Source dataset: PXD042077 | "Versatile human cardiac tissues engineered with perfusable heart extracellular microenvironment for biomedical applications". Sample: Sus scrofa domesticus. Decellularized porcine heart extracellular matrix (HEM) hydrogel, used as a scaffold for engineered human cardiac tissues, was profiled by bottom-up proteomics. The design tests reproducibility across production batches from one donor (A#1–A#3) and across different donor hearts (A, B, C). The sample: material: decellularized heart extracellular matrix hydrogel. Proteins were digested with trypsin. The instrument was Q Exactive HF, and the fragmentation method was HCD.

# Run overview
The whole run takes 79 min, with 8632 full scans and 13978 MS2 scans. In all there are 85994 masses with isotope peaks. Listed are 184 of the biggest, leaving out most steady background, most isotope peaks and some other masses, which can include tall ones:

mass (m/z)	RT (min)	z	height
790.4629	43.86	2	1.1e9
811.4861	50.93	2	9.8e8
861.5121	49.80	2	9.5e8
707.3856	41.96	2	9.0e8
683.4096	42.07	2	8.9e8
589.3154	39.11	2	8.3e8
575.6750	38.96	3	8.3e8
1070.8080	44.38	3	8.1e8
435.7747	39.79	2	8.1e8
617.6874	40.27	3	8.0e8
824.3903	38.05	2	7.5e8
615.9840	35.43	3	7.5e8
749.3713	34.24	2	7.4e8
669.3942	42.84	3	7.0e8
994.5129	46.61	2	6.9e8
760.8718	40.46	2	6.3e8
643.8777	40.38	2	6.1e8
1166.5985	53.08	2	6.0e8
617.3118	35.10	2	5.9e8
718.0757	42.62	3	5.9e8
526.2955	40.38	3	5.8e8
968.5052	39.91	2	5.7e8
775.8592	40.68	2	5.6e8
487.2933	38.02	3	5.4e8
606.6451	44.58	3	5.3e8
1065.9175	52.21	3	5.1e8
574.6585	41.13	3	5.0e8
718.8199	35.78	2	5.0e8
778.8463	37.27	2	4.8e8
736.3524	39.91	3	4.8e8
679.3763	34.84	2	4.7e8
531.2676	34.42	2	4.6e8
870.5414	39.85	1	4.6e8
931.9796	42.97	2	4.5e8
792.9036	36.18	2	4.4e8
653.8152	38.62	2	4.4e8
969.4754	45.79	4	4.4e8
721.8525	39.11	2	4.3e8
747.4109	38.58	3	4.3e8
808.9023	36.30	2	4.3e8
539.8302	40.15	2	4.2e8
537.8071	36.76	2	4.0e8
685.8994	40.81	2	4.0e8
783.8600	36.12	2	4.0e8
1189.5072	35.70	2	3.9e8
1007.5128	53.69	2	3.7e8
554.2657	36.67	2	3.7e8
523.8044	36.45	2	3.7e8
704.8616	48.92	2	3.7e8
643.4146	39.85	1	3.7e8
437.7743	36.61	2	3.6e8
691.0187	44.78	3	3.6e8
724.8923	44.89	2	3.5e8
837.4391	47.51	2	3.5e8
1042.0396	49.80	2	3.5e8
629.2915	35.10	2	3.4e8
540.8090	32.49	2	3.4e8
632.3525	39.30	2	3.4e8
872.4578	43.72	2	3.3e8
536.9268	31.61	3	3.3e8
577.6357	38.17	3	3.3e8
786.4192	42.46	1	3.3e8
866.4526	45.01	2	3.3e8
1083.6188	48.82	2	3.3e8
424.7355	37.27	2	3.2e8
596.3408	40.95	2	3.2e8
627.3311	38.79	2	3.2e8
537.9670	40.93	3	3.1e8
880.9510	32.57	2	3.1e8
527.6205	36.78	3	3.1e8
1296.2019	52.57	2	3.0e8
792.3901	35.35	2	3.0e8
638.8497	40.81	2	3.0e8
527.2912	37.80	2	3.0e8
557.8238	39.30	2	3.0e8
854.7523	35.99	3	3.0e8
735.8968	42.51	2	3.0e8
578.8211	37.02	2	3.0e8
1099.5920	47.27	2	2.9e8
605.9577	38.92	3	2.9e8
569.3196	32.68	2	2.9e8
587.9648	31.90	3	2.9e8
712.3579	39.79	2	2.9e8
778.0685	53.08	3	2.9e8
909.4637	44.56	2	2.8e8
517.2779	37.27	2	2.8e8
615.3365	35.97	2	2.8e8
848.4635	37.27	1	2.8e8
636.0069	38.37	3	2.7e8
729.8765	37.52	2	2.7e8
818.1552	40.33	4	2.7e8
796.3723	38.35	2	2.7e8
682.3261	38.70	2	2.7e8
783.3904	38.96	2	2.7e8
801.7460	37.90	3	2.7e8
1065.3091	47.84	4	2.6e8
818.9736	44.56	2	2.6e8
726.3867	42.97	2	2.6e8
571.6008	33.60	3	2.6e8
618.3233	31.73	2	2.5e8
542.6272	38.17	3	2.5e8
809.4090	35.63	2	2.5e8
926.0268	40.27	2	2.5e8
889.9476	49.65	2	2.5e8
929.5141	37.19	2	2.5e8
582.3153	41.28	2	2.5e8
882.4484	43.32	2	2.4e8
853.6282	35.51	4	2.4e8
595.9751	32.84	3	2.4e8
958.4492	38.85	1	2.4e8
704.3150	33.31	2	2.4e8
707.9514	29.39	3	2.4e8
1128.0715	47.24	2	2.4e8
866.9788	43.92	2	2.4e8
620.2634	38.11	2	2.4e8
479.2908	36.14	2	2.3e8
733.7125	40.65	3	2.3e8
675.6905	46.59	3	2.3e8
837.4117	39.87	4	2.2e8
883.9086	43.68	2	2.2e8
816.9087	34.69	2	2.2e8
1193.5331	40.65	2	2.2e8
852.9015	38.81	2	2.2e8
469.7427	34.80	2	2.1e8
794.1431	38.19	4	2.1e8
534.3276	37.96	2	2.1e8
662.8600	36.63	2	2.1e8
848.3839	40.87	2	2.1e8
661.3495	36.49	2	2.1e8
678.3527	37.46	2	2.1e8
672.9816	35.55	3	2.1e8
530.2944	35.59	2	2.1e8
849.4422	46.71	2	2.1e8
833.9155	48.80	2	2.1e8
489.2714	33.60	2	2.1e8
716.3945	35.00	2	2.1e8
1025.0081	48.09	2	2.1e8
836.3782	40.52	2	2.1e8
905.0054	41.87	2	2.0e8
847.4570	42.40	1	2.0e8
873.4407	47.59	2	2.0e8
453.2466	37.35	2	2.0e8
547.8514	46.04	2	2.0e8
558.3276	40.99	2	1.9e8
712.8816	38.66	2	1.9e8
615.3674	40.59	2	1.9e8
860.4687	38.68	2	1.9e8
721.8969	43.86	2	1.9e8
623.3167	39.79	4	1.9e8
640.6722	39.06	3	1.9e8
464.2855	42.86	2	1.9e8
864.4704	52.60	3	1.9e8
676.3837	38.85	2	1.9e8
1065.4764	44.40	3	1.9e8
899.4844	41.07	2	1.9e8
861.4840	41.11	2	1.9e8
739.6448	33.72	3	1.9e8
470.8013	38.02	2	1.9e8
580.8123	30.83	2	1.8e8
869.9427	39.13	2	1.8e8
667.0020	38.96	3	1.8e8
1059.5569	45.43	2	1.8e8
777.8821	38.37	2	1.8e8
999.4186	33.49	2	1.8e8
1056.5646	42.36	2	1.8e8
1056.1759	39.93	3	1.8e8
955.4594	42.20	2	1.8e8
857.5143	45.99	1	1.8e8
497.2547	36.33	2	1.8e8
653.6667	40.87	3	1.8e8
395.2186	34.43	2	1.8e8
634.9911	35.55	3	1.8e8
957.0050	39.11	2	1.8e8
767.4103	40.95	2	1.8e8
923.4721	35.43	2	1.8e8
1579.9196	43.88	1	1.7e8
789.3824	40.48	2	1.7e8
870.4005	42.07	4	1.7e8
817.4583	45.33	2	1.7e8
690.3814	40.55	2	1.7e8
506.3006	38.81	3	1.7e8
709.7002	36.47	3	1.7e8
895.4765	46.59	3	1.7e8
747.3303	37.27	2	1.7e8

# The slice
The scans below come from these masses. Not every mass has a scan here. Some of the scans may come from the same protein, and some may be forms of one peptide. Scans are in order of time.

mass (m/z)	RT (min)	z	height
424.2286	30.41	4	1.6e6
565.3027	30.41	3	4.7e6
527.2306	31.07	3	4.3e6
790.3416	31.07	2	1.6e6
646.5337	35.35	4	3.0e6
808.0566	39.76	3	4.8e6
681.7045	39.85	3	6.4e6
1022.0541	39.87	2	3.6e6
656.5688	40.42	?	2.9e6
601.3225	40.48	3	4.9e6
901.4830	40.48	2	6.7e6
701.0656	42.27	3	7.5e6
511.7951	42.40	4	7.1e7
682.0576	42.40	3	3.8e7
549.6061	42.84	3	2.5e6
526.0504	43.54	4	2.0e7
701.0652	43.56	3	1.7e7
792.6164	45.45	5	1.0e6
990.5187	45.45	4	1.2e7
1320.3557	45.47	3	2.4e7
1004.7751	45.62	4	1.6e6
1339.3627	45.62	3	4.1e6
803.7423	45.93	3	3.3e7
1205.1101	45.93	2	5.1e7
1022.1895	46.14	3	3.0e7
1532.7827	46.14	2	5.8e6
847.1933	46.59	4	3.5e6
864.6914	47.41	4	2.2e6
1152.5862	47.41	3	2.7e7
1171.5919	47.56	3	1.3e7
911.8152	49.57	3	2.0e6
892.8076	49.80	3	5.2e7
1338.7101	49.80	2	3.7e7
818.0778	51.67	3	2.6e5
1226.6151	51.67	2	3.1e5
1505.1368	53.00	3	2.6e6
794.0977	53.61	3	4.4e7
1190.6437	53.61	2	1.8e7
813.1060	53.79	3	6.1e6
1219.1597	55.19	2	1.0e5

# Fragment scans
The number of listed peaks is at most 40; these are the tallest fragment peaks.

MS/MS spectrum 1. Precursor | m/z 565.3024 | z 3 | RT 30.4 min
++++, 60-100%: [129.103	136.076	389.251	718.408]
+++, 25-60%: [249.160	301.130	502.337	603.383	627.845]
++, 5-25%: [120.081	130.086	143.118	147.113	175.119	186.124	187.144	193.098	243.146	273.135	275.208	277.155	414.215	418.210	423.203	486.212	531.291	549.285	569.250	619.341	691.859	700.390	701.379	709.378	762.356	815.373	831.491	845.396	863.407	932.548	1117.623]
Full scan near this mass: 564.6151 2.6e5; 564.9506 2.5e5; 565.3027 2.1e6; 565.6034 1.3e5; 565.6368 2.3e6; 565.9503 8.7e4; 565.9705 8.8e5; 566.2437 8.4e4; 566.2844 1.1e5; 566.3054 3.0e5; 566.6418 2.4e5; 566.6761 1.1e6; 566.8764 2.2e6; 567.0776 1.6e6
Explained peaks:
147.113  y1 +K
275.208  y2 +K
389.251  y4 +GG
502.337  y5 +L
603.383  y6 +T
718.408  y7 +D
831.491  y8 +L
932.548  y9 +T
1117.623  y11 +GQ
627.845  y12²⁺ +H
709.378  y13²⁺ +Y
277.155  b2 +YL
762.356  b6
863.407  b7 +T
129.103  y1-H2O
130.086  y1-NH3
701.379  y7-NH3
845.396  b7-H2O
423.203  b7-H2O²⁺
249.160  a2
186.124  int GK
243.146  int GGK
273.135  int YH-CO
301.130  int YH
414.215  int LYH
486.212  int YHGQ
136.076  imm. Y
Plausible peptides: {"YLYHGQTLDTLGGKK": "confident, 99%"}

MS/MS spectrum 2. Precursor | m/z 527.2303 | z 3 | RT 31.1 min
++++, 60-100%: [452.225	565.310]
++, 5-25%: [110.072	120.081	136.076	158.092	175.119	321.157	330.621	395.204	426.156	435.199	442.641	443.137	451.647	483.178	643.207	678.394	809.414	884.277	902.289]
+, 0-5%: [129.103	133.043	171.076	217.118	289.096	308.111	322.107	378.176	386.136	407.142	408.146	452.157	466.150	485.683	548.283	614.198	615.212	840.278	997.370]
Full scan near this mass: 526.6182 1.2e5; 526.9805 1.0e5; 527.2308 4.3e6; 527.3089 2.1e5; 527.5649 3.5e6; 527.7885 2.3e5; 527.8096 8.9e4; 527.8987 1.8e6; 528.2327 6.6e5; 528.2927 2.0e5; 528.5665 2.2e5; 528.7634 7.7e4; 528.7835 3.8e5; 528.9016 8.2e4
Explained peaks:
175.119  y1 +R
395.204  y3 +GY
452.225  y4 +G
565.310  y5 +L
289.096  b2 +C(cam)Q
426.156  b3 +H
483.178  b4 +G
643.207  b5 +C(cam)
322.107  b5²⁺
386.136  b6²⁺ +Q
158.092  y1-NH3
321.157  y2-NH3
378.176  y3-NH3
435.199  y4-NH3
548.283  y5-NH3
408.146  b3-H2O
466.150  b4-NH3
133.043  a1
615.212  a5
110.072  imm. H
136.076  imm. Y
Plausible peptides: {"C(cam)QHGC(cam)QNELGGYR with an M+1 precursor": "probable, 90%"}

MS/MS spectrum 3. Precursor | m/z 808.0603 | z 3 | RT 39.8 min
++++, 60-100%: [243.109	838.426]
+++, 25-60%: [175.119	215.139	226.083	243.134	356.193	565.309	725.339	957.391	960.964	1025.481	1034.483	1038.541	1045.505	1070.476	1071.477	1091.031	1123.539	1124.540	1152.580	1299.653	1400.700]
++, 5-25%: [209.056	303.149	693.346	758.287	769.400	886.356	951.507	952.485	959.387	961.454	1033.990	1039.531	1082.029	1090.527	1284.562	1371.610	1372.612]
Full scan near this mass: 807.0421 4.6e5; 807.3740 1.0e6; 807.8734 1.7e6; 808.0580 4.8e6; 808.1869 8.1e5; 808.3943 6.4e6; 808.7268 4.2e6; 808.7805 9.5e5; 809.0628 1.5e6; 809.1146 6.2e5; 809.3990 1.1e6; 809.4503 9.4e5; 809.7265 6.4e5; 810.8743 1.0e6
Explained peaks:
175.119  y1 +R
565.309  y4 +NLY
725.339  y5 +C(cam)
838.426  y6 +L
951.507  y7 +L
1038.541  y8 +S
1152.580  y9 +N
1299.653  y10 +F
1400.700  y11 +T
1033.990  y17²⁺
1090.527  y18²⁺ +I
243.109  b2 +NQ
356.193  b3 +I
1025.481  y17-NH3²⁺
226.083  b2-NH3
1034.483  b18-NH3²⁺
1091.031  y18²⁺ iso1
Plausible peptides: {"NQIEQNTGHTFNSLLC(cam)NLYR": "confident, 99%"}
Apparently also in the isolation window: LESDVLAQMEYC(cam)R, 2+, precursor 807.37. Ions: b2 243.134, y6 886.356, y7 957.391, y8 1070.476, y11 1371.610

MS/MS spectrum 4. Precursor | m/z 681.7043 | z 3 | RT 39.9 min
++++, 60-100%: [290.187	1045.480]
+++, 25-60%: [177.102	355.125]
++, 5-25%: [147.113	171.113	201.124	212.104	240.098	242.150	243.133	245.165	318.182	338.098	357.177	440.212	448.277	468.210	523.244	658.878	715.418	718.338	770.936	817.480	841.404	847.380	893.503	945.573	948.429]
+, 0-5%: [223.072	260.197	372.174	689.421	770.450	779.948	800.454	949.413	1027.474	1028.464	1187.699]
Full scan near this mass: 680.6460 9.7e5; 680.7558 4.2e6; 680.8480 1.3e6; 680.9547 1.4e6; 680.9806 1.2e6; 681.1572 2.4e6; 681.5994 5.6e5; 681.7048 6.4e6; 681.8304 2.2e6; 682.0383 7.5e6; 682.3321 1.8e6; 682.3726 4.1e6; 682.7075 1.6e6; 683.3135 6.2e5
Explained peaks:
147.113  y1 +K
260.197  y2 +L
448.277  y4 +ST
689.421  y6 +QI
817.480  y7 +Q
945.573  y8 +K
1187.699  y10 +EL
658.878  y11²⁺ +E
715.418  y12²⁺ +L
893.503  y15²⁺ +DLQ
800.454  y7-NH3
770.936  y13-NH3²⁺
240.098  b2-H2O
355.125  b3-H2O
468.210  b4-H2O
357.177  int QDL
Plausible peptides: {"EQDLQLEELKQQISTLK": "confident, 99%"}

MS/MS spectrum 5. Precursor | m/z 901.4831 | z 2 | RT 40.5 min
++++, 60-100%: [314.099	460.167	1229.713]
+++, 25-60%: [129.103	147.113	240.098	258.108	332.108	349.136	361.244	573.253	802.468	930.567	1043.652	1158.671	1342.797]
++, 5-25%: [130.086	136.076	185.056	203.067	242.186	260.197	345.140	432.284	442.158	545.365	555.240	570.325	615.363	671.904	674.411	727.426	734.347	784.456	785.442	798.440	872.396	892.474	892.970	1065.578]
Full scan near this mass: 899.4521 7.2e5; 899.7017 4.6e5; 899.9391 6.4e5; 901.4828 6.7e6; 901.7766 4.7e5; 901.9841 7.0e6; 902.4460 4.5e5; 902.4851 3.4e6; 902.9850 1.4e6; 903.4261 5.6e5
Explained peaks:
147.113  y1 +K
260.197  y2 +L
361.244  y3 +T
432.284  y4 +A
545.365  y5 +L
674.411  y6 +E
802.468  y7 +Q
930.567  y8 +K
1043.652  y9 +L
1158.671  y10 +D
1229.713  y11 +A
615.363  y11²⁺
1342.797  y12 +I
671.904  y12²⁺
203.067  b2 +DS
332.108  b3 +E
460.167  b4 +Q
573.253  b5 +I
872.396  b8 +ADL
129.103  y1-H2O
130.086  y1-NH3
242.186  y2-H2O
784.456  y7-H2O
785.442  y7-NH3
727.426  y13-NH3²⁺
185.056  b2-H2O
314.099  b3-H2O
442.158  b4-H2O
555.240  b5-H2O
892.474  precursor-H2O²⁺
892.970  precursor-NH3²⁺
240.098  int EQ-H2O
258.108  int EQ
345.140  int SEQ
Plausible peptides: {"DSEQIADLKQELATLK": "confident, 99%"}

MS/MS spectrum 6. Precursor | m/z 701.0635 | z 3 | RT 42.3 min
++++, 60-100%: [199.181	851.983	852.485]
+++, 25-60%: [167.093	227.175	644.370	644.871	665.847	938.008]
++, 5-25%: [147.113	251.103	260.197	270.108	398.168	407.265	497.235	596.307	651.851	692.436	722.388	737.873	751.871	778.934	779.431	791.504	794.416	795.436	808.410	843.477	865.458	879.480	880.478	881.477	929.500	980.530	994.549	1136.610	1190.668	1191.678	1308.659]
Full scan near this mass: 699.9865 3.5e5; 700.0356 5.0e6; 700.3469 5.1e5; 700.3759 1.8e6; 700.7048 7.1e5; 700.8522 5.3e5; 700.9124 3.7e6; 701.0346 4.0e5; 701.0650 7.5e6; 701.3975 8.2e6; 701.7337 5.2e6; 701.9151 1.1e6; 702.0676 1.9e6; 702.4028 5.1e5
Explained peaks:
147.113  y1 +K
260.197  y2 +L
851.983  y14²⁺
938.008  y16²⁺ +GD
994.549  y17²⁺ +L
227.175  b2 +IL
843.477  y14-NH3²⁺
929.500  y16-NH3²⁺
644.871  b12-H2O²⁺
199.181  a2
270.108  int GDP
852.485  y14²⁺ iso1
Plausible peptides: {"ILGDPEALRDLLNNH(cam)ILK": "unlikely, 35%", "another sequence or form": "likely, 65%"}

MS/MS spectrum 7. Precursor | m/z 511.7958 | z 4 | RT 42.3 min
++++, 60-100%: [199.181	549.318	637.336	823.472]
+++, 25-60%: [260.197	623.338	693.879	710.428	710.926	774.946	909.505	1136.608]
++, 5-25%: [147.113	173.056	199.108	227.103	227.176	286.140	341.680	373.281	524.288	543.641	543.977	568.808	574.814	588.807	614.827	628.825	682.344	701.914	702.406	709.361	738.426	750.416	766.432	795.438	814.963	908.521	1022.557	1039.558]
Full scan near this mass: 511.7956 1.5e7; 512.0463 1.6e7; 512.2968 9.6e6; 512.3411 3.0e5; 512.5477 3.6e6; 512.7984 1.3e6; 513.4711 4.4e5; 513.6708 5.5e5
Explained peaks:
147.113  y1 +K
260.197  y2 +L
373.281  y3 +I
738.426  y6 +NNH
710.428  y12²⁺
774.946  y13²⁺ +E
823.472  y14²⁺ +P
549.318  y14³⁺
909.505  y16²⁺ +GD
227.176  b2 +IL
701.914  y12-NH3²⁺
766.432  y13-NH3²⁺
814.963  y14-NH3²⁺
199.181  a2
173.056  int GD
199.108  int PE-CO
227.103  int PE
286.140  int LGD
710.926  y12²⁺ iso1
Plausible peptides: {"ILGDPEALRDLLNNHILK": "probable, 90%"}

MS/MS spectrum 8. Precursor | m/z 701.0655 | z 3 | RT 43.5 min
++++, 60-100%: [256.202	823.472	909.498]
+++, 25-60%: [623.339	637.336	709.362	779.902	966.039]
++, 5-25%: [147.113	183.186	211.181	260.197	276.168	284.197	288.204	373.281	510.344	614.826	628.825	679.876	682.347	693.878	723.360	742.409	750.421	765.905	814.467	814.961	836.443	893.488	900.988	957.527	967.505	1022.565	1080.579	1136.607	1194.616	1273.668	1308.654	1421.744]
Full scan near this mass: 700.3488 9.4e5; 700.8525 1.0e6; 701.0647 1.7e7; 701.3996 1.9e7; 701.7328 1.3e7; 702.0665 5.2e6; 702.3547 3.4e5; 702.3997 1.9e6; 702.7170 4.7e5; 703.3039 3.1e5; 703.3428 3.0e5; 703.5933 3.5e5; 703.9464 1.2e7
Against scan 7, the neutral mass is about 57.02 Da heavier. The peaks in common include scan 7's y1, y2, y3, y14²⁺ and y16²⁺. Moved by the same mass: scan 7's b2 to 284.197.
Explained peaks:
147.113  y1 +K
260.197  y2 +L
373.281  y3 +I
510.344  y4 +H
823.472  y14²⁺
909.498  y16²⁺ +GD
966.039  y17²⁺ +L
284.197  b2 +(cam)-IL
682.347  b6
1022.565  b9 +ALR
814.467  y14-H2O²⁺
814.961  y14-NH3²⁺
900.988  y16-NH3²⁺
957.527  y17-NH3²⁺
256.202  a2
Plausible peptides: {"(cam)-ILGDPEALRDLLNNHILK": "probable, 85%", "another sequence or form": "unlikely, 15%"}

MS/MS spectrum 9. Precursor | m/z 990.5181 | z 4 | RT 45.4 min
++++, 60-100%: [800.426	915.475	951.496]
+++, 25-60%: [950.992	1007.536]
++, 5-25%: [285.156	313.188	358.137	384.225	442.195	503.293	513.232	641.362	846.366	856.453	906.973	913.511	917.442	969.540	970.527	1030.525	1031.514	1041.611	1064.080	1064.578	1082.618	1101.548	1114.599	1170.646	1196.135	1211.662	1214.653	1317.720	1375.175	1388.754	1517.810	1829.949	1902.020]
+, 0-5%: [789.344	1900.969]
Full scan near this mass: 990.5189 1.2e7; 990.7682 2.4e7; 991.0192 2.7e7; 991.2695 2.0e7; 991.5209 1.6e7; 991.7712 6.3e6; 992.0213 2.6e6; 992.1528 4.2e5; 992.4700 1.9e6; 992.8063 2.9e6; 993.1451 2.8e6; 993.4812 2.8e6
Explained peaks:
503.293  y4
800.426  y7 +PAE
913.511  y8 +I
1041.611  y9 +K
1170.646  y10 +E
1317.720  y11 +F
1388.754  y12 +A
1517.810  y13 +E
1829.949  y16 +PTN
915.475  y16²⁺
1900.969  y17 +A
950.992  y17²⁺
1007.536  y18²⁺ +L
1064.080  y19²⁺ +L
1114.599  y20²⁺ +T
1196.135  y21²⁺ +Y
313.188  b4
384.225  b5 +A
641.362  b8 +SGL
856.453  b10 +NT
969.540  b11 +L
1082.618  b12 +L
1211.662  b13 +E
285.156  int GLN
358.137  int GDGQ
442.195  int PTNE
513.232  int PTNEA
951.496  y17²⁺ iso1
1064.578  y19²⁺ iso1
Plausible peptides: {"AAVAASGLNTLLEGDGQYTLLAPTNEAFEKIPAETLNR": "confident, 99%"}

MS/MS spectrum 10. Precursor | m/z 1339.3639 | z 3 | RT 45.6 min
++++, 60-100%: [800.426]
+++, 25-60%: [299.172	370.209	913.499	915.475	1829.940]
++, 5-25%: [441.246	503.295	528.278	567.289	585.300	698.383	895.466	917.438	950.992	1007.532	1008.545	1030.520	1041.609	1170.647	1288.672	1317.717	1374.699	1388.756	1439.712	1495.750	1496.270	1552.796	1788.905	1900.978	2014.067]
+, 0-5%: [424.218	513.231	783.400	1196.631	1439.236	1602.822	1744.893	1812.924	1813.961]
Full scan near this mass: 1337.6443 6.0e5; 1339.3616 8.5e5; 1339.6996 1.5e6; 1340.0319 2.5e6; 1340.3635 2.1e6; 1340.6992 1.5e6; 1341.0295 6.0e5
Compared with scan 9, this peptide measures about 57.03 Da heavier. Recurring here: scan 9's y10, y11, y12, y16, y16²⁺, y17, y17²⁺ and y18²⁺. Shifted by that mass: scan 9's b4 to 370.209, b5 to 441.246, b8 to 698.383.
Explained peaks:
503.295  y4
800.426  y7 +PAE
1041.609  y9 +KI
1170.647  y10 +E
1317.717  y11 +F
1388.756  y12 +A
1829.940  y16
915.475  y16²⁺
1900.978  y17 +A
950.992  y17²⁺
2014.067  y18 +L
1007.532  y18²⁺
1288.672  y23²⁺
1374.699  y25²⁺ +GD
1495.750  y27²⁺ +LE
1602.822  y29²⁺ +TL
1744.893  y32²⁺ +GLN
299.172  b3 +(cam)-AAV
370.209  b4 +A
441.246  b5 +A
528.278  b6 +S
585.300  b7 +G
698.383  b8 +L
783.400  y7-NH3
1812.924  y16-NH3
567.289  b7-H2O
895.466  b10-H2O
1008.545  b11-H2O
513.231  int PTNEA
Plausible peptides: {"(cam)-AAVAASGLNTLLEGDGQYTLLAPTNEAFEKIPAETLNR": "likely, 75%", "another sequence or form": "unlikely, 25%"}

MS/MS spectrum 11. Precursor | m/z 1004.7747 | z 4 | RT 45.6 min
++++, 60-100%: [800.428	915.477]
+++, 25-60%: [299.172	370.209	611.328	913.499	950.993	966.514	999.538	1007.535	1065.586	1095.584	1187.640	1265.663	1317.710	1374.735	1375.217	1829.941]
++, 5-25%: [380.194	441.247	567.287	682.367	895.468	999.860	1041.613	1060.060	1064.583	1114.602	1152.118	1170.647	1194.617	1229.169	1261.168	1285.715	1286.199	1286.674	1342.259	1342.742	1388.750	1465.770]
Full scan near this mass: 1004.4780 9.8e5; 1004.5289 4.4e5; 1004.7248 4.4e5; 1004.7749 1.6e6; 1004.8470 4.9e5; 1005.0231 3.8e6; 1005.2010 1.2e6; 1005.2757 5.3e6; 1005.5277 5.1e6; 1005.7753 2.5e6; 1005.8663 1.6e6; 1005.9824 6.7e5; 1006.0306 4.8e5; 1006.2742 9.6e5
Explained peaks:
800.428  y7
1041.613  y9 +KI
1170.647  y10 +E
1317.710  y11 +F
1388.750  y12 +A
1829.941  y16
915.477  y16²⁺
950.993  y17²⁺ +A
1007.535  y18²⁺ +L
1114.602  y20²⁺ +TL
299.172  b3 +(cam)-AAV
370.209  b4 +A
441.247  b5 +A
567.287  b7-H2O
895.468  b10-H2O
Plausible peptides: {"(cam)-AAVAASGLNTLLEGDGQYTLLAPTNEAFEKIPAETLNR": "unlikely, 35%", "another sequence or form": "likely, 65%"}

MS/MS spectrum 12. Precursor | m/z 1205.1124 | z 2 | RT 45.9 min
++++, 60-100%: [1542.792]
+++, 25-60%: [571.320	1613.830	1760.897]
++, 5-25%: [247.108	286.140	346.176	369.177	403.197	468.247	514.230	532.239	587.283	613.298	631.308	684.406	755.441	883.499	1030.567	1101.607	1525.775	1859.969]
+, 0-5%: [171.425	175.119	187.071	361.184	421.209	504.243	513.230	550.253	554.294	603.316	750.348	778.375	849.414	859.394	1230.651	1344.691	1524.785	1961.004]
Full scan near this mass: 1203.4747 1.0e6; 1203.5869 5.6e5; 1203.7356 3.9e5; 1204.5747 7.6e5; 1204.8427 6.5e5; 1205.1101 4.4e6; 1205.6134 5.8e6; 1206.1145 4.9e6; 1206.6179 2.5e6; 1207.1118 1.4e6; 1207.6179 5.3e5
Explained peaks:
175.119  y1 +R
361.184  y3 +GE
571.320  y5 +PL
684.406  y6 +L
755.441  y7 +A
883.499  y8 +Q
1030.567  y9 +F
1101.607  y10 +A
1230.651  y11 +E
1344.691  y12 +N
1542.792  y14 +PT
1613.830  y15 +A
1760.897  y16 +F
1859.969  y17 +V
1961.004  y18 +T
187.071  b2 +EG
286.140  b3 +V
550.253  b5 +YT
554.294  y5-NH3
1524.785  y14-H2O
1525.775  y14-NH3
532.239  b5-H2O
631.308  b6-H2O
778.375  b7-H2O
849.414  b8-H2O
421.209  int GVYT
513.230  int PTNEA
Plausible peptides: {"EGVYTVFAPTNEAFQALPLGER": "confident, 99%"}

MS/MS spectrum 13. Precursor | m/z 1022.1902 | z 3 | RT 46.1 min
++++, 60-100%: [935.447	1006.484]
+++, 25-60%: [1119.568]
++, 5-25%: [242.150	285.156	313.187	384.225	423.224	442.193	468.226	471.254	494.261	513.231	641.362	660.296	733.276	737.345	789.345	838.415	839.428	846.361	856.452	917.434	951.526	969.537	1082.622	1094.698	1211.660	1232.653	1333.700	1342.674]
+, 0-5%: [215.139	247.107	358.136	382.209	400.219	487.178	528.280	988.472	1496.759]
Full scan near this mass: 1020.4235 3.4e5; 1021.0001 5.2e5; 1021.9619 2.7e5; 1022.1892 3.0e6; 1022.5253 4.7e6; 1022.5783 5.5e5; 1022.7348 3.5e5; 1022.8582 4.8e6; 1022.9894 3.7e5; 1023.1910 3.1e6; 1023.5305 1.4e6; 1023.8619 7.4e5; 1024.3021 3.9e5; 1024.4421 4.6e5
Compared with scan 9, the neutral mass is about 894.49 Da lighter. The peaks in common include that scan's b4, b5, b8, b10, b11, b12 and b13. Shifted by that mass, divided by the ion's charge: that scan's y11 to 423.224 (y3 here), y12 to 494.261 (y4 here), y16 to 935.447 (y8 here), y16²⁺ to 468.226 (y8²⁺ here), y17 to 1006.484 (y9 here).
Explained peaks:
423.224  y3 +FEK
494.261  y4 +A
737.345  y6 +NE
935.447  y8 +PT
468.226  y8²⁺
1006.484  y9 +A
1119.568  y10 +L
1232.653  y11 +L
1333.700  y12 +T
1496.759  y13 +Y
242.150  b3 +AAV
313.187  b4 +A
384.225  b5 +A
471.254  b6 +S
528.280  b7 +G
641.362  b8 +L
856.452  b10 +NT
969.537  b11 +L
1082.622  b12 +L
1211.660  b13 +E
917.434  y8-H2O
988.472  y9-H2O
839.428  b10-NH3
951.526  b11-H2O
215.139  int TL
285.156  int GLN
358.136  int GDGQ
442.193  int PTNE
513.231  int PTNEA
660.296  int PTNEAF
Plausible peptides: {"AAVAASGLNTLLEGDGQYTLLAPTNEAFEK": "confident, 99%"}

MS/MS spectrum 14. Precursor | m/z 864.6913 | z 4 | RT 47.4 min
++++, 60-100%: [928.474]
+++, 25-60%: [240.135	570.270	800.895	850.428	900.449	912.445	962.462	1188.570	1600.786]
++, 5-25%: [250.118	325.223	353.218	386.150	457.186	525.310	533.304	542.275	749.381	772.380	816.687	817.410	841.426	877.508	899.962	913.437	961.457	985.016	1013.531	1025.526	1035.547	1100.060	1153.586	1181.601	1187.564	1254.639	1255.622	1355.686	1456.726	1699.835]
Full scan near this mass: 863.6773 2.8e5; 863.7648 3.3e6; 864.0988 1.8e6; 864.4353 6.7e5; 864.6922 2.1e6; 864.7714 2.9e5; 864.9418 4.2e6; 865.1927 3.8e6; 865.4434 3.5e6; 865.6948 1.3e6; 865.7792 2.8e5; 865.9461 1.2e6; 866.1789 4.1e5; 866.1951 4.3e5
Explained peaks:
533.304  y4
749.381  y6 +TD
912.445  y7 +Y
1025.526  y8 +L
1153.586  y9 +Q
1254.639  y10 +T
1355.686  y11 +T
1456.726  y12 +T
772.380  y13²⁺ +S
800.895  y14²⁺ +G
1699.835  y15 +V
850.428  y15²⁺
899.962  y16²⁺ +V
928.474  y17²⁺ +G
985.016  y18²⁺ +L
1035.547  y19²⁺ +T
1100.060  y20²⁺ +E
1181.601  y21²⁺ +Y
386.150  b4
457.186  b5 +A
570.270  b6 +L
1600.786  b15
841.426  y15-H2O²⁺
542.275  a6
240.135  int PAA
353.218  int PAAL
Plausible peptides: {"GC(cam)PAALPLSNLYETLGVVGSTTTQLYTDRTEK": "confident, 99%"}

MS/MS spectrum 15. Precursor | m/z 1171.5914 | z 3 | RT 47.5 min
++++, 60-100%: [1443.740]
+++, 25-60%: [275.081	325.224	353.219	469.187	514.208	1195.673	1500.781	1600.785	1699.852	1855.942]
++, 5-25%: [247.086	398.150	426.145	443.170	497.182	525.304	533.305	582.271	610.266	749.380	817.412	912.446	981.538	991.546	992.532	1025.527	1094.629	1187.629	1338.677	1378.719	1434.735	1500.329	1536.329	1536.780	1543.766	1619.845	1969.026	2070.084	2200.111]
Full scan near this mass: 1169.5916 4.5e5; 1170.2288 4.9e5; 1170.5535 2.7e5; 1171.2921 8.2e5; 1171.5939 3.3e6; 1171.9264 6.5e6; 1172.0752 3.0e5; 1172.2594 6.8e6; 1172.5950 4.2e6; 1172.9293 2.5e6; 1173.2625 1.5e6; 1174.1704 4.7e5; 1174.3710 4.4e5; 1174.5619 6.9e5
Explained peaks:
533.305  y4
749.380  y6 +TD
912.446  y7 +Y
1025.527  y8 +L
1543.766  y13
1600.785  y14 +G
1699.852  y15 +V
1855.942  y17 +GV
1969.026  y18 +L
2070.084  y19 +T
1338.677  y24²⁺
1443.740  y26²⁺ +PL
1619.845  y30²⁺
275.081  b2 +(cam)-GC(cam)
443.170  b4 +PA
514.208  b5 +A
1434.735  y26-H2O²⁺
247.086  a2
353.219  int PAAL
525.304  int PLSNL
Plausible peptides: {"(cam)-GC(cam)PAALPLSNLYETLGVVGSTTTQLYTDRTEK": "unlikely, 35%", "another sequence or form": "likely, 65%"}

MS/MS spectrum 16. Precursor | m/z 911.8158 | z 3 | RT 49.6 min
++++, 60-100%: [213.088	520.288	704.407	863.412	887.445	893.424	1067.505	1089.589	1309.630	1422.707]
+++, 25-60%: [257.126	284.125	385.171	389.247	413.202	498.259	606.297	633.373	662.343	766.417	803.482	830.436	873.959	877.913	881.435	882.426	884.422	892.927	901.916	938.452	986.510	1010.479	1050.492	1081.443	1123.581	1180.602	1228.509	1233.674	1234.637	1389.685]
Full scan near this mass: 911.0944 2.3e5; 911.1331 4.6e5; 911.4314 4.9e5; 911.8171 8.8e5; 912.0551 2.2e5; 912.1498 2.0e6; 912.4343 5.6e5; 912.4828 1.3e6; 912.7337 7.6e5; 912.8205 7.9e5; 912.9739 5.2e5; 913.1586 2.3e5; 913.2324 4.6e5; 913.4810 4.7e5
Explained peaks:
389.247  y3 +TLR
766.417  y6 +TFE
881.435  y7 +D
1067.505  y8 +E(cam)
1180.602  y9 +I
1309.630  y10 +E
1422.707  y11 +I
863.412  y7-H2O
1050.492  y8-NH3
887.445  y14-H2O²⁺
Plausible peptides: {"VISTVTNNIQQIIEIE(cam)DTFETLR": "unlikely, 25%", "VISTVTNNIQQIIE(cam)IEDTFETLR": "unlikely, 10%", "another sequence or form": "likely, 65%"}

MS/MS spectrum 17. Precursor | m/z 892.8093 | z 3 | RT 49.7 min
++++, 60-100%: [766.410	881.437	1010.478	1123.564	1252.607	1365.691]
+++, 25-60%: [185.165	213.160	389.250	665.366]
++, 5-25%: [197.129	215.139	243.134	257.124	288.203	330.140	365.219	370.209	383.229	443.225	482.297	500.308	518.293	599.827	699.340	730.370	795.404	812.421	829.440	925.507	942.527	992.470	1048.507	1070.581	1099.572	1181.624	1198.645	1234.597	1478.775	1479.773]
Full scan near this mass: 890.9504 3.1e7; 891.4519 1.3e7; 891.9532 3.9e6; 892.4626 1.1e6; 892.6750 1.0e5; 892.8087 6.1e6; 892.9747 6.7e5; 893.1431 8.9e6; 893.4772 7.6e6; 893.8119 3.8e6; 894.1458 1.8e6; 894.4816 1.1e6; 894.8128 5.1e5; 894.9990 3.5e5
Explained peaks:
288.203  y2 +LR
389.250  y3 +T
518.293  y4 +E
665.366  y5 +F
766.410  y6 +T
881.437  y7 +D
1010.478  y8 +E
1123.564  y9 +I
1252.607  y10 +E
1365.691  y11 +I
1478.775  y12 +I
213.160  b2 +VI
500.308  b5 +STV
829.440  b8 +TNN
942.527  b9 +I
1070.581  b10 +Q
1198.645  b11 +Q
992.470  y8-H2O
1234.597  y10-H2O
795.404  y13-NH3²⁺
383.229  b4-H2O
482.297  b5-H2O
812.421  b8-NH3
925.507  b9-NH3
1181.624  b11-NH3
185.165  a2
197.129  int TL-H2O
215.139  int TL
243.134  int IE
257.124  int QQ
330.140  int TNN
370.209  int IQQ
443.225  int TNNI
1479.773  y12 iso1
Plausible peptides: {"VISTVTNNIQQIIEIEDTFETLR": "confident, 99%"}

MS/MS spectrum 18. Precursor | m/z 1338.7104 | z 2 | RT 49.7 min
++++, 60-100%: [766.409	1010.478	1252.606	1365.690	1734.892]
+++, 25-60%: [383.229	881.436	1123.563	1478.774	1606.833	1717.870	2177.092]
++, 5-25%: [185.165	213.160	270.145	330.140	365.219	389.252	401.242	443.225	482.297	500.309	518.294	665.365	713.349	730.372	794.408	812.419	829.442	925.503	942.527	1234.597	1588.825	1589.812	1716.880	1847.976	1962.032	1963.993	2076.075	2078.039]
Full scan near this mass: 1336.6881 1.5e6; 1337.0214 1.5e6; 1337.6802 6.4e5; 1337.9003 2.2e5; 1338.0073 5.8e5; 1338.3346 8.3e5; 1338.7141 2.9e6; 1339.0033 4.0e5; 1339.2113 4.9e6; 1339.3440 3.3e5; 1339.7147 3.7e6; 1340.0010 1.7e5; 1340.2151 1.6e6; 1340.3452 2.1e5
Same neutral mass as scan 17, in a different charge state and at about the same time. The peaks in common include that scan's y5, y6, y7, y8, y9, y10, y11 and y12.
Explained peaks:
389.252  y3 +TLR
518.294  y4 +E
665.365  y5 +F
766.409  y6 +T
881.436  y7 +D
1010.478  y8 +E
1123.563  y9 +I
1252.606  y10 +E
1365.690  y11 +I
1478.774  y12 +I
1606.833  y13 +Q
1734.892  y14 +Q
1847.976  y15 +I
1962.032  y16 +N
2076.075  y17 +N
2177.092  y18 +T
213.160  b2 +VI
401.242  b4 +ST
500.309  b5 +V
829.442  b8 +TNN
942.527  b9 +I
1234.597  y10-H2O
1588.825  y13-H2O
1589.812  y13-NH3
1716.880  y14-H2O
1717.870  y14-NH3
383.229  b4-H2O
482.297  b5-H2O
812.419  b8-NH3
925.503  b9-NH3
185.165  a2
330.140  int TNN
443.225  int TNNI
Plausible peptides: {"VISTVTNNIQQIIEIEDTFETLR": "confident, 99%"}

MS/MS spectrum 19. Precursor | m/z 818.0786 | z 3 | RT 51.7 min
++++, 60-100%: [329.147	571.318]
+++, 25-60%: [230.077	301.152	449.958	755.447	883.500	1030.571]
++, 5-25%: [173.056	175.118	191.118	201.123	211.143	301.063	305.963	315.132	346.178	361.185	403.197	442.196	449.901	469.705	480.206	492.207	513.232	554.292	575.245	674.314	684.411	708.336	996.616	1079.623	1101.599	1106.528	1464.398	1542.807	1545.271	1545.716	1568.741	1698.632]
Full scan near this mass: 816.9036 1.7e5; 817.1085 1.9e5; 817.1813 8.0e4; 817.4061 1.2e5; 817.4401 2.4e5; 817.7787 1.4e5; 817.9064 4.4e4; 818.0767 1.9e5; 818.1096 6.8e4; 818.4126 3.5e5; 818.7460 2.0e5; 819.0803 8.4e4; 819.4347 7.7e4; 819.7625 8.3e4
Against scan 12, this peptide measures about 43.00 Da heavier. The peaks in common include that scan's y3, y5, y6, y7, y8, y9, y10 and y14. Shifted by that mass: that scan's b2 to 230.077, b3 to 329.147.
Explained peaks:
175.118  y1 +R
361.185  y3 +GE
571.318  y5 +PL
684.411  y6 +L
755.447  y7 +A
883.500  y8 +Q
1030.571  y9 +F
1101.599  y10 +A
1542.807  y14
173.056  b1 +(carb)-E
230.077  b2 +G
329.147  b3 +V
492.207  b4 +Y
554.292  y5-NH3
575.245  b5-H2O
674.314  b6-H2O
301.152  a3
201.123  int TV
211.143  int LP
315.132  int NEA
442.196  int PTNE
513.232  int PTNEA
Plausible peptides: {"(carb)-EGVYTVFAPTNEAFQALPLGER": "probable, 90%"}

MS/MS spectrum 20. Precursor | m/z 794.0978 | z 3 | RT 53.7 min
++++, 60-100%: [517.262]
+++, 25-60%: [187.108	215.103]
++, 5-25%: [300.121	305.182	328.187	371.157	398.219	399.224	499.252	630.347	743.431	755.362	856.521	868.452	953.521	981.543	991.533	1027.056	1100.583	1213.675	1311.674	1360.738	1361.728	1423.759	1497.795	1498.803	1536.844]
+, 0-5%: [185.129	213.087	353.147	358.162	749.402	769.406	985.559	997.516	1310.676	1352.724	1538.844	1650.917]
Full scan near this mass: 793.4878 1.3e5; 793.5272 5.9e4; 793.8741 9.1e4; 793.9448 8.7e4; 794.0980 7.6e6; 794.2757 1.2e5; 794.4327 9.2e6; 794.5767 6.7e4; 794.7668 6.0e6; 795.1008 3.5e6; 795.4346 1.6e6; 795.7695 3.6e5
Explained peaks:
305.182  y3 +SAK
517.262  y5 +PD
630.347  y6 +I
743.431  y7 +L
856.521  y8 +L
985.559  y9 +E
1100.583  y10 +D
1213.675  y11 +I
1360.738  y12 +F
1497.795  y13 +H
749.402  y13²⁺
991.533  y18²⁺
1027.056  y19²⁺ +A
215.103  b2 +DV
328.187  b3 +L
399.224  b4 +A
499.252  y5-H2O
187.108  a2
185.129  int LA
213.087  int PD
300.121  int PDS
358.162  int IDE
371.157  int PDSA
398.219  int IHF
1498.803  y13 iso1
Plausible peptides: {"DVLATNGVIHFIDELLIPDSAK": "confident, 99%"}

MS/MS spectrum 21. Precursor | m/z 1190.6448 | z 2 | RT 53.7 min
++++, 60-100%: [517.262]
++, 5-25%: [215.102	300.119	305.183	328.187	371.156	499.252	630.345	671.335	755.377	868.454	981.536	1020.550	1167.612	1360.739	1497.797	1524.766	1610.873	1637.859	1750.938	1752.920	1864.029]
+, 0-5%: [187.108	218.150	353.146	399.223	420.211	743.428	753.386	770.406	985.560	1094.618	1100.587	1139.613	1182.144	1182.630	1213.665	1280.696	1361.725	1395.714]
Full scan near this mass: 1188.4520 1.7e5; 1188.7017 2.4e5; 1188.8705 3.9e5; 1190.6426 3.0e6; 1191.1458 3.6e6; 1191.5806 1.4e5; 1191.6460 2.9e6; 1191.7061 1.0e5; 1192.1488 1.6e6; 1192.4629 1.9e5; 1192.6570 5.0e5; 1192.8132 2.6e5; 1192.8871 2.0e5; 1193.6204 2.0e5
The same neutral mass as scan 20, in a different charge state and at about the same time. The peaks in common include scan 20's y5, y6, y7, y9, y10, y11, y12 and y13.
Explained peaks:
218.150  y2 +AK
305.183  y3 +S
420.211  y4 +D
517.262  y5 +P
630.345  y6 +I
743.428  y7 +L
985.560  y9 +EL
1100.587  y10 +D
1213.665  y11 +I
1360.739  y12 +F
1497.797  y13 +H
1610.873  y14 +I
215.102  b2 +DV
328.187  b3 +L
399.223  b4 +A
671.335  b7 +TNG
770.406  b8 +V
1020.550  b10 +IH
1167.612  b11 +F
1280.696  b12 +I
1395.714  b13 +D
1524.766  b14 +E
1637.859  b15 +L
1750.938  b16 +L
1864.029  b17 +I
499.252  y5-H2O
753.386  b8-NH3
187.108  a2
1182.144  precursor-NH3²⁺
300.119  int PDS
371.156  int PDSA
Plausible peptides: {"DVLATNGVIHFIDELLIPDSAK": "confident, 99%"}

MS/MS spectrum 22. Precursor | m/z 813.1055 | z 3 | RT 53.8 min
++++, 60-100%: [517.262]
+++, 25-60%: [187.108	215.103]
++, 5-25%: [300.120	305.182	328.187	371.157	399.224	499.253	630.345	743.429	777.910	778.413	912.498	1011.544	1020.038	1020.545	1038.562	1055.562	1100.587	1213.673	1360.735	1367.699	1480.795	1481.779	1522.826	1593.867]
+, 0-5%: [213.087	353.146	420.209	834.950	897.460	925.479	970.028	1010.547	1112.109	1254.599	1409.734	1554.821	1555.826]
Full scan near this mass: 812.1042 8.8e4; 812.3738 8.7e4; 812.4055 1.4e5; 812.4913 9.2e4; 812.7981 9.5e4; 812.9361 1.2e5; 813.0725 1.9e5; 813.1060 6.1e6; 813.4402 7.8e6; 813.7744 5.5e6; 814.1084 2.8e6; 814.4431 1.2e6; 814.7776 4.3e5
Against scan 21, this peptide measures about 57.02 Da heavier. The peaks in common include that scan's y3, y4, y5, y6, y7, y10, y11 and y12. Moved by the same mass: scan 21's y13 to 1554.821.
Explained peaks:
305.182  y3 +SAK
420.209  y4 +D
517.262  y5 +P
630.345  y6 +I
743.429  y7 +L
1100.587  y10 +DEL
1213.673  y11 +I
1360.735  y12 +F
1554.821  y13 +H(cam)
777.910  y13²⁺
912.498  y16²⁺ +GVI
1020.038  y18²⁺ +TN
1055.562  y19²⁺ +A
1112.109  y20²⁺ +L
215.103  b2 +DV
328.187  b3 +L
399.224  b4 +A
499.253  y5-H2O
187.108  a2
213.087  int PD
300.120  int PDS
371.157  int PDSA
778.413  y13²⁺ iso1
1020.545  y18²⁺ iso1
1555.826  y13 iso1
Plausible peptides: {"DVLATNGVIH(cam)FIDELLIPDSAK": "likely, 75%", "another sequence or form": "unlikely, 25%"}

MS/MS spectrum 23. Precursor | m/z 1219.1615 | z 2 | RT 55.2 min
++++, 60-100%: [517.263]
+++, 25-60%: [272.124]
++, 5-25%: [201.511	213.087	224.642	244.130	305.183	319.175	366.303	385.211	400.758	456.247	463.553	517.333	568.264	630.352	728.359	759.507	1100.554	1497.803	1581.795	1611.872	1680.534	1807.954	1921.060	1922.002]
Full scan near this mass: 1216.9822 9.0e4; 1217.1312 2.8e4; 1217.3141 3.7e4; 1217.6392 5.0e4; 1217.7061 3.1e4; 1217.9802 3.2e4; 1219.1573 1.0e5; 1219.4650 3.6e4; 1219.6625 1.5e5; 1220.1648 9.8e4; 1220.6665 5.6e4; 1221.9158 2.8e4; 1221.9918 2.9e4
Explained peaks:
305.183  y3 +SAK
517.263  y5 +PD
630.352  y6 +I
1497.803  y13
272.124  b2 +(cam)-DV
385.211  b3 +L
456.247  b4 +A
728.359  b7 +TNG
1581.795  b14
1807.954  b16 +LL
1921.060  b17 +I
244.130  a2
213.087  int PD
Plausible peptides: {"(cam)-DVLATNGVIHFIDELLIPDSAK": "unlikely, 35%", "another sequence or form": "likely, 65%"}

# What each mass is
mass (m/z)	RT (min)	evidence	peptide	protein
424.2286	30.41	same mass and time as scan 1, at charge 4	YLYHGQTLDTLGGKK	TGFBI
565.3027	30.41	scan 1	YLYHGQTLDTLGGKK	TGFBI
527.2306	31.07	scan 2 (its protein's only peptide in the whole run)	C(cam)QHGC(cam)QNELGGYR with an M+1 precursor	FBN3 (rests on one peptide)
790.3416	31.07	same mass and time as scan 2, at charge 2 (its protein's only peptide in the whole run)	C(cam)QHGC(cam)QNELGGYR with an M+1 precursor	FBN3 (rests on one peptide)
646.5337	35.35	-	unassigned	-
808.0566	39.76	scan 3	NQIEQNTGHTFNSLLC(cam)NLYR	Alpha-ketoglutarate-dependent dioxygenase alkB homolog 3 (A0A480SMH5)
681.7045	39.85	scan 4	EQDLQLEELKQQISTLK	General vesicular transport factor p115 (A0A480JSR1)
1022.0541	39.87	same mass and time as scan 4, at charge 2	EQDLQLEELKQQISTLK	General vesicular transport factor p115 (A0A480JSR1)
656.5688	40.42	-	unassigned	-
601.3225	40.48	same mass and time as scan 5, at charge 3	DSEQIADLKQELATLK	General vesicular transport factor p115 (A0A480JSR1)
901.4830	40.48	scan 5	DSEQIADLKQELATLK	General vesicular transport factor p115 (A0A480JSR1)
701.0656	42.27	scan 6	ILGDPEALRDLLNNH(cam)ILK (only a guess)	TGFBI, if the peptide is right
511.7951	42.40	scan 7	ILGDPEALRDLLNNHILK	TGFBI
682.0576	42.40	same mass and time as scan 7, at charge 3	ILGDPEALRDLLNNHILK	TGFBI
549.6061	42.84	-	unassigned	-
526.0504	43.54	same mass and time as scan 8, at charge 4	(cam)-ILGDPEALRDLLNNHILK	TGFBI
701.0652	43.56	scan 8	(cam)-ILGDPEALRDLLNNHILK	TGFBI
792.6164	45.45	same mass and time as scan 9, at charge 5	AAVAASGLNTLLEGDGQYTLLAPTNEAFEKIPAETLNR	a variant or close relative of TGFBI
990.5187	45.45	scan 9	AAVAASGLNTLLEGDGQYTLLAPTNEAFEKIPAETLNR	a variant or close relative of TGFBI
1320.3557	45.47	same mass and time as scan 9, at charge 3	AAVAASGLNTLLEGDGQYTLLAPTNEAFEKIPAETLNR	a variant or close relative of TGFBI
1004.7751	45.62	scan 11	(cam)-AAVAASGLNTLLEGDGQYTLLAPTNEAFEKIPAETLNR (only a guess)	a variant or close relative of TGFBI, if the peptide is right
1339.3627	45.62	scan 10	(cam)-AAVAASGLNTLLEGDGQYTLLAPTNEAFEKIPAETLNR (uncertain)	a variant or close relative of TGFBI, if the peptide is right
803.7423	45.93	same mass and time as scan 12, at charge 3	EGVYTVFAPTNEAFQALPLGER	TGFBI
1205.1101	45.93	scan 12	EGVYTVFAPTNEAFQALPLGER	TGFBI
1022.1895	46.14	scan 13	AAVAASGLNTLLEGDGQYTLLAPTNEAFEK	a variant or close relative of TGFBI
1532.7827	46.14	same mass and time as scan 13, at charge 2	AAVAASGLNTLLEGDGQYTLLAPTNEAFEK	a variant or close relative of TGFBI
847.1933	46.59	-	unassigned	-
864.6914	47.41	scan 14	GC(cam)PAALPLSNLYETLGVVGSTTTQLYTDRTEK	a variant or close relative of TGFBI
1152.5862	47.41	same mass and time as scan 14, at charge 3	GC(cam)PAALPLSNLYETLGVVGSTTTQLYTDRTEK	a variant or close relative of TGFBI
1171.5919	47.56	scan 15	(cam)-GC(cam)PAALPLSNLYETLGVVGSTTTQLYTDRTEK (only a guess)	a variant or close relative of TGFBI, if the peptide is right
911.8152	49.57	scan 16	VISTVTNNIQQIIEIE(cam)DTFETLR (only a guess)	TGFBI, if the peptide is right
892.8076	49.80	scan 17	VISTVTNNIQQIIEIEDTFETLR	TGFBI
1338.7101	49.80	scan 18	VISTVTNNIQQIIEIEDTFETLR	TGFBI
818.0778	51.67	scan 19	(carb)-EGVYTVFAPTNEAFQALPLGER	TGFBI
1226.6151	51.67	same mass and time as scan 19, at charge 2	(carb)-EGVYTVFAPTNEAFQALPLGER	TGFBI
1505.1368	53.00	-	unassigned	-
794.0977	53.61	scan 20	DVLATNGVIHFIDELLIPDSAK	TGFBI
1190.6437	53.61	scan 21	DVLATNGVIHFIDELLIPDSAK	TGFBI
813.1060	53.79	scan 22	DVLATNGVIH(cam)FIDELLIPDSAK (uncertain)	TGFBI, if the peptide is right
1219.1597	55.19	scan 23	(cam)-DVLATNGVIHFIDELLIPDSAK (only a guess)	TGFBI, if the peptide is right

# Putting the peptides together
- Scans 1, 7, 8, 9, 12, 13, 14, 17, 18, 19, 20 and 21: 8 peptides of Transforming growth factor-beta-induced protein ig-h3 (TGFBI, O11780) or of its close relatives. Scans 6, 10, 11, 15, 16, 22 and 23 may belong here too.
- Scans 4 and 5: 2 peptides of General vesicular transport factor p115 (A0A480JSR1). These scans cover residues 672-688 and 795-810 of its 974 residues.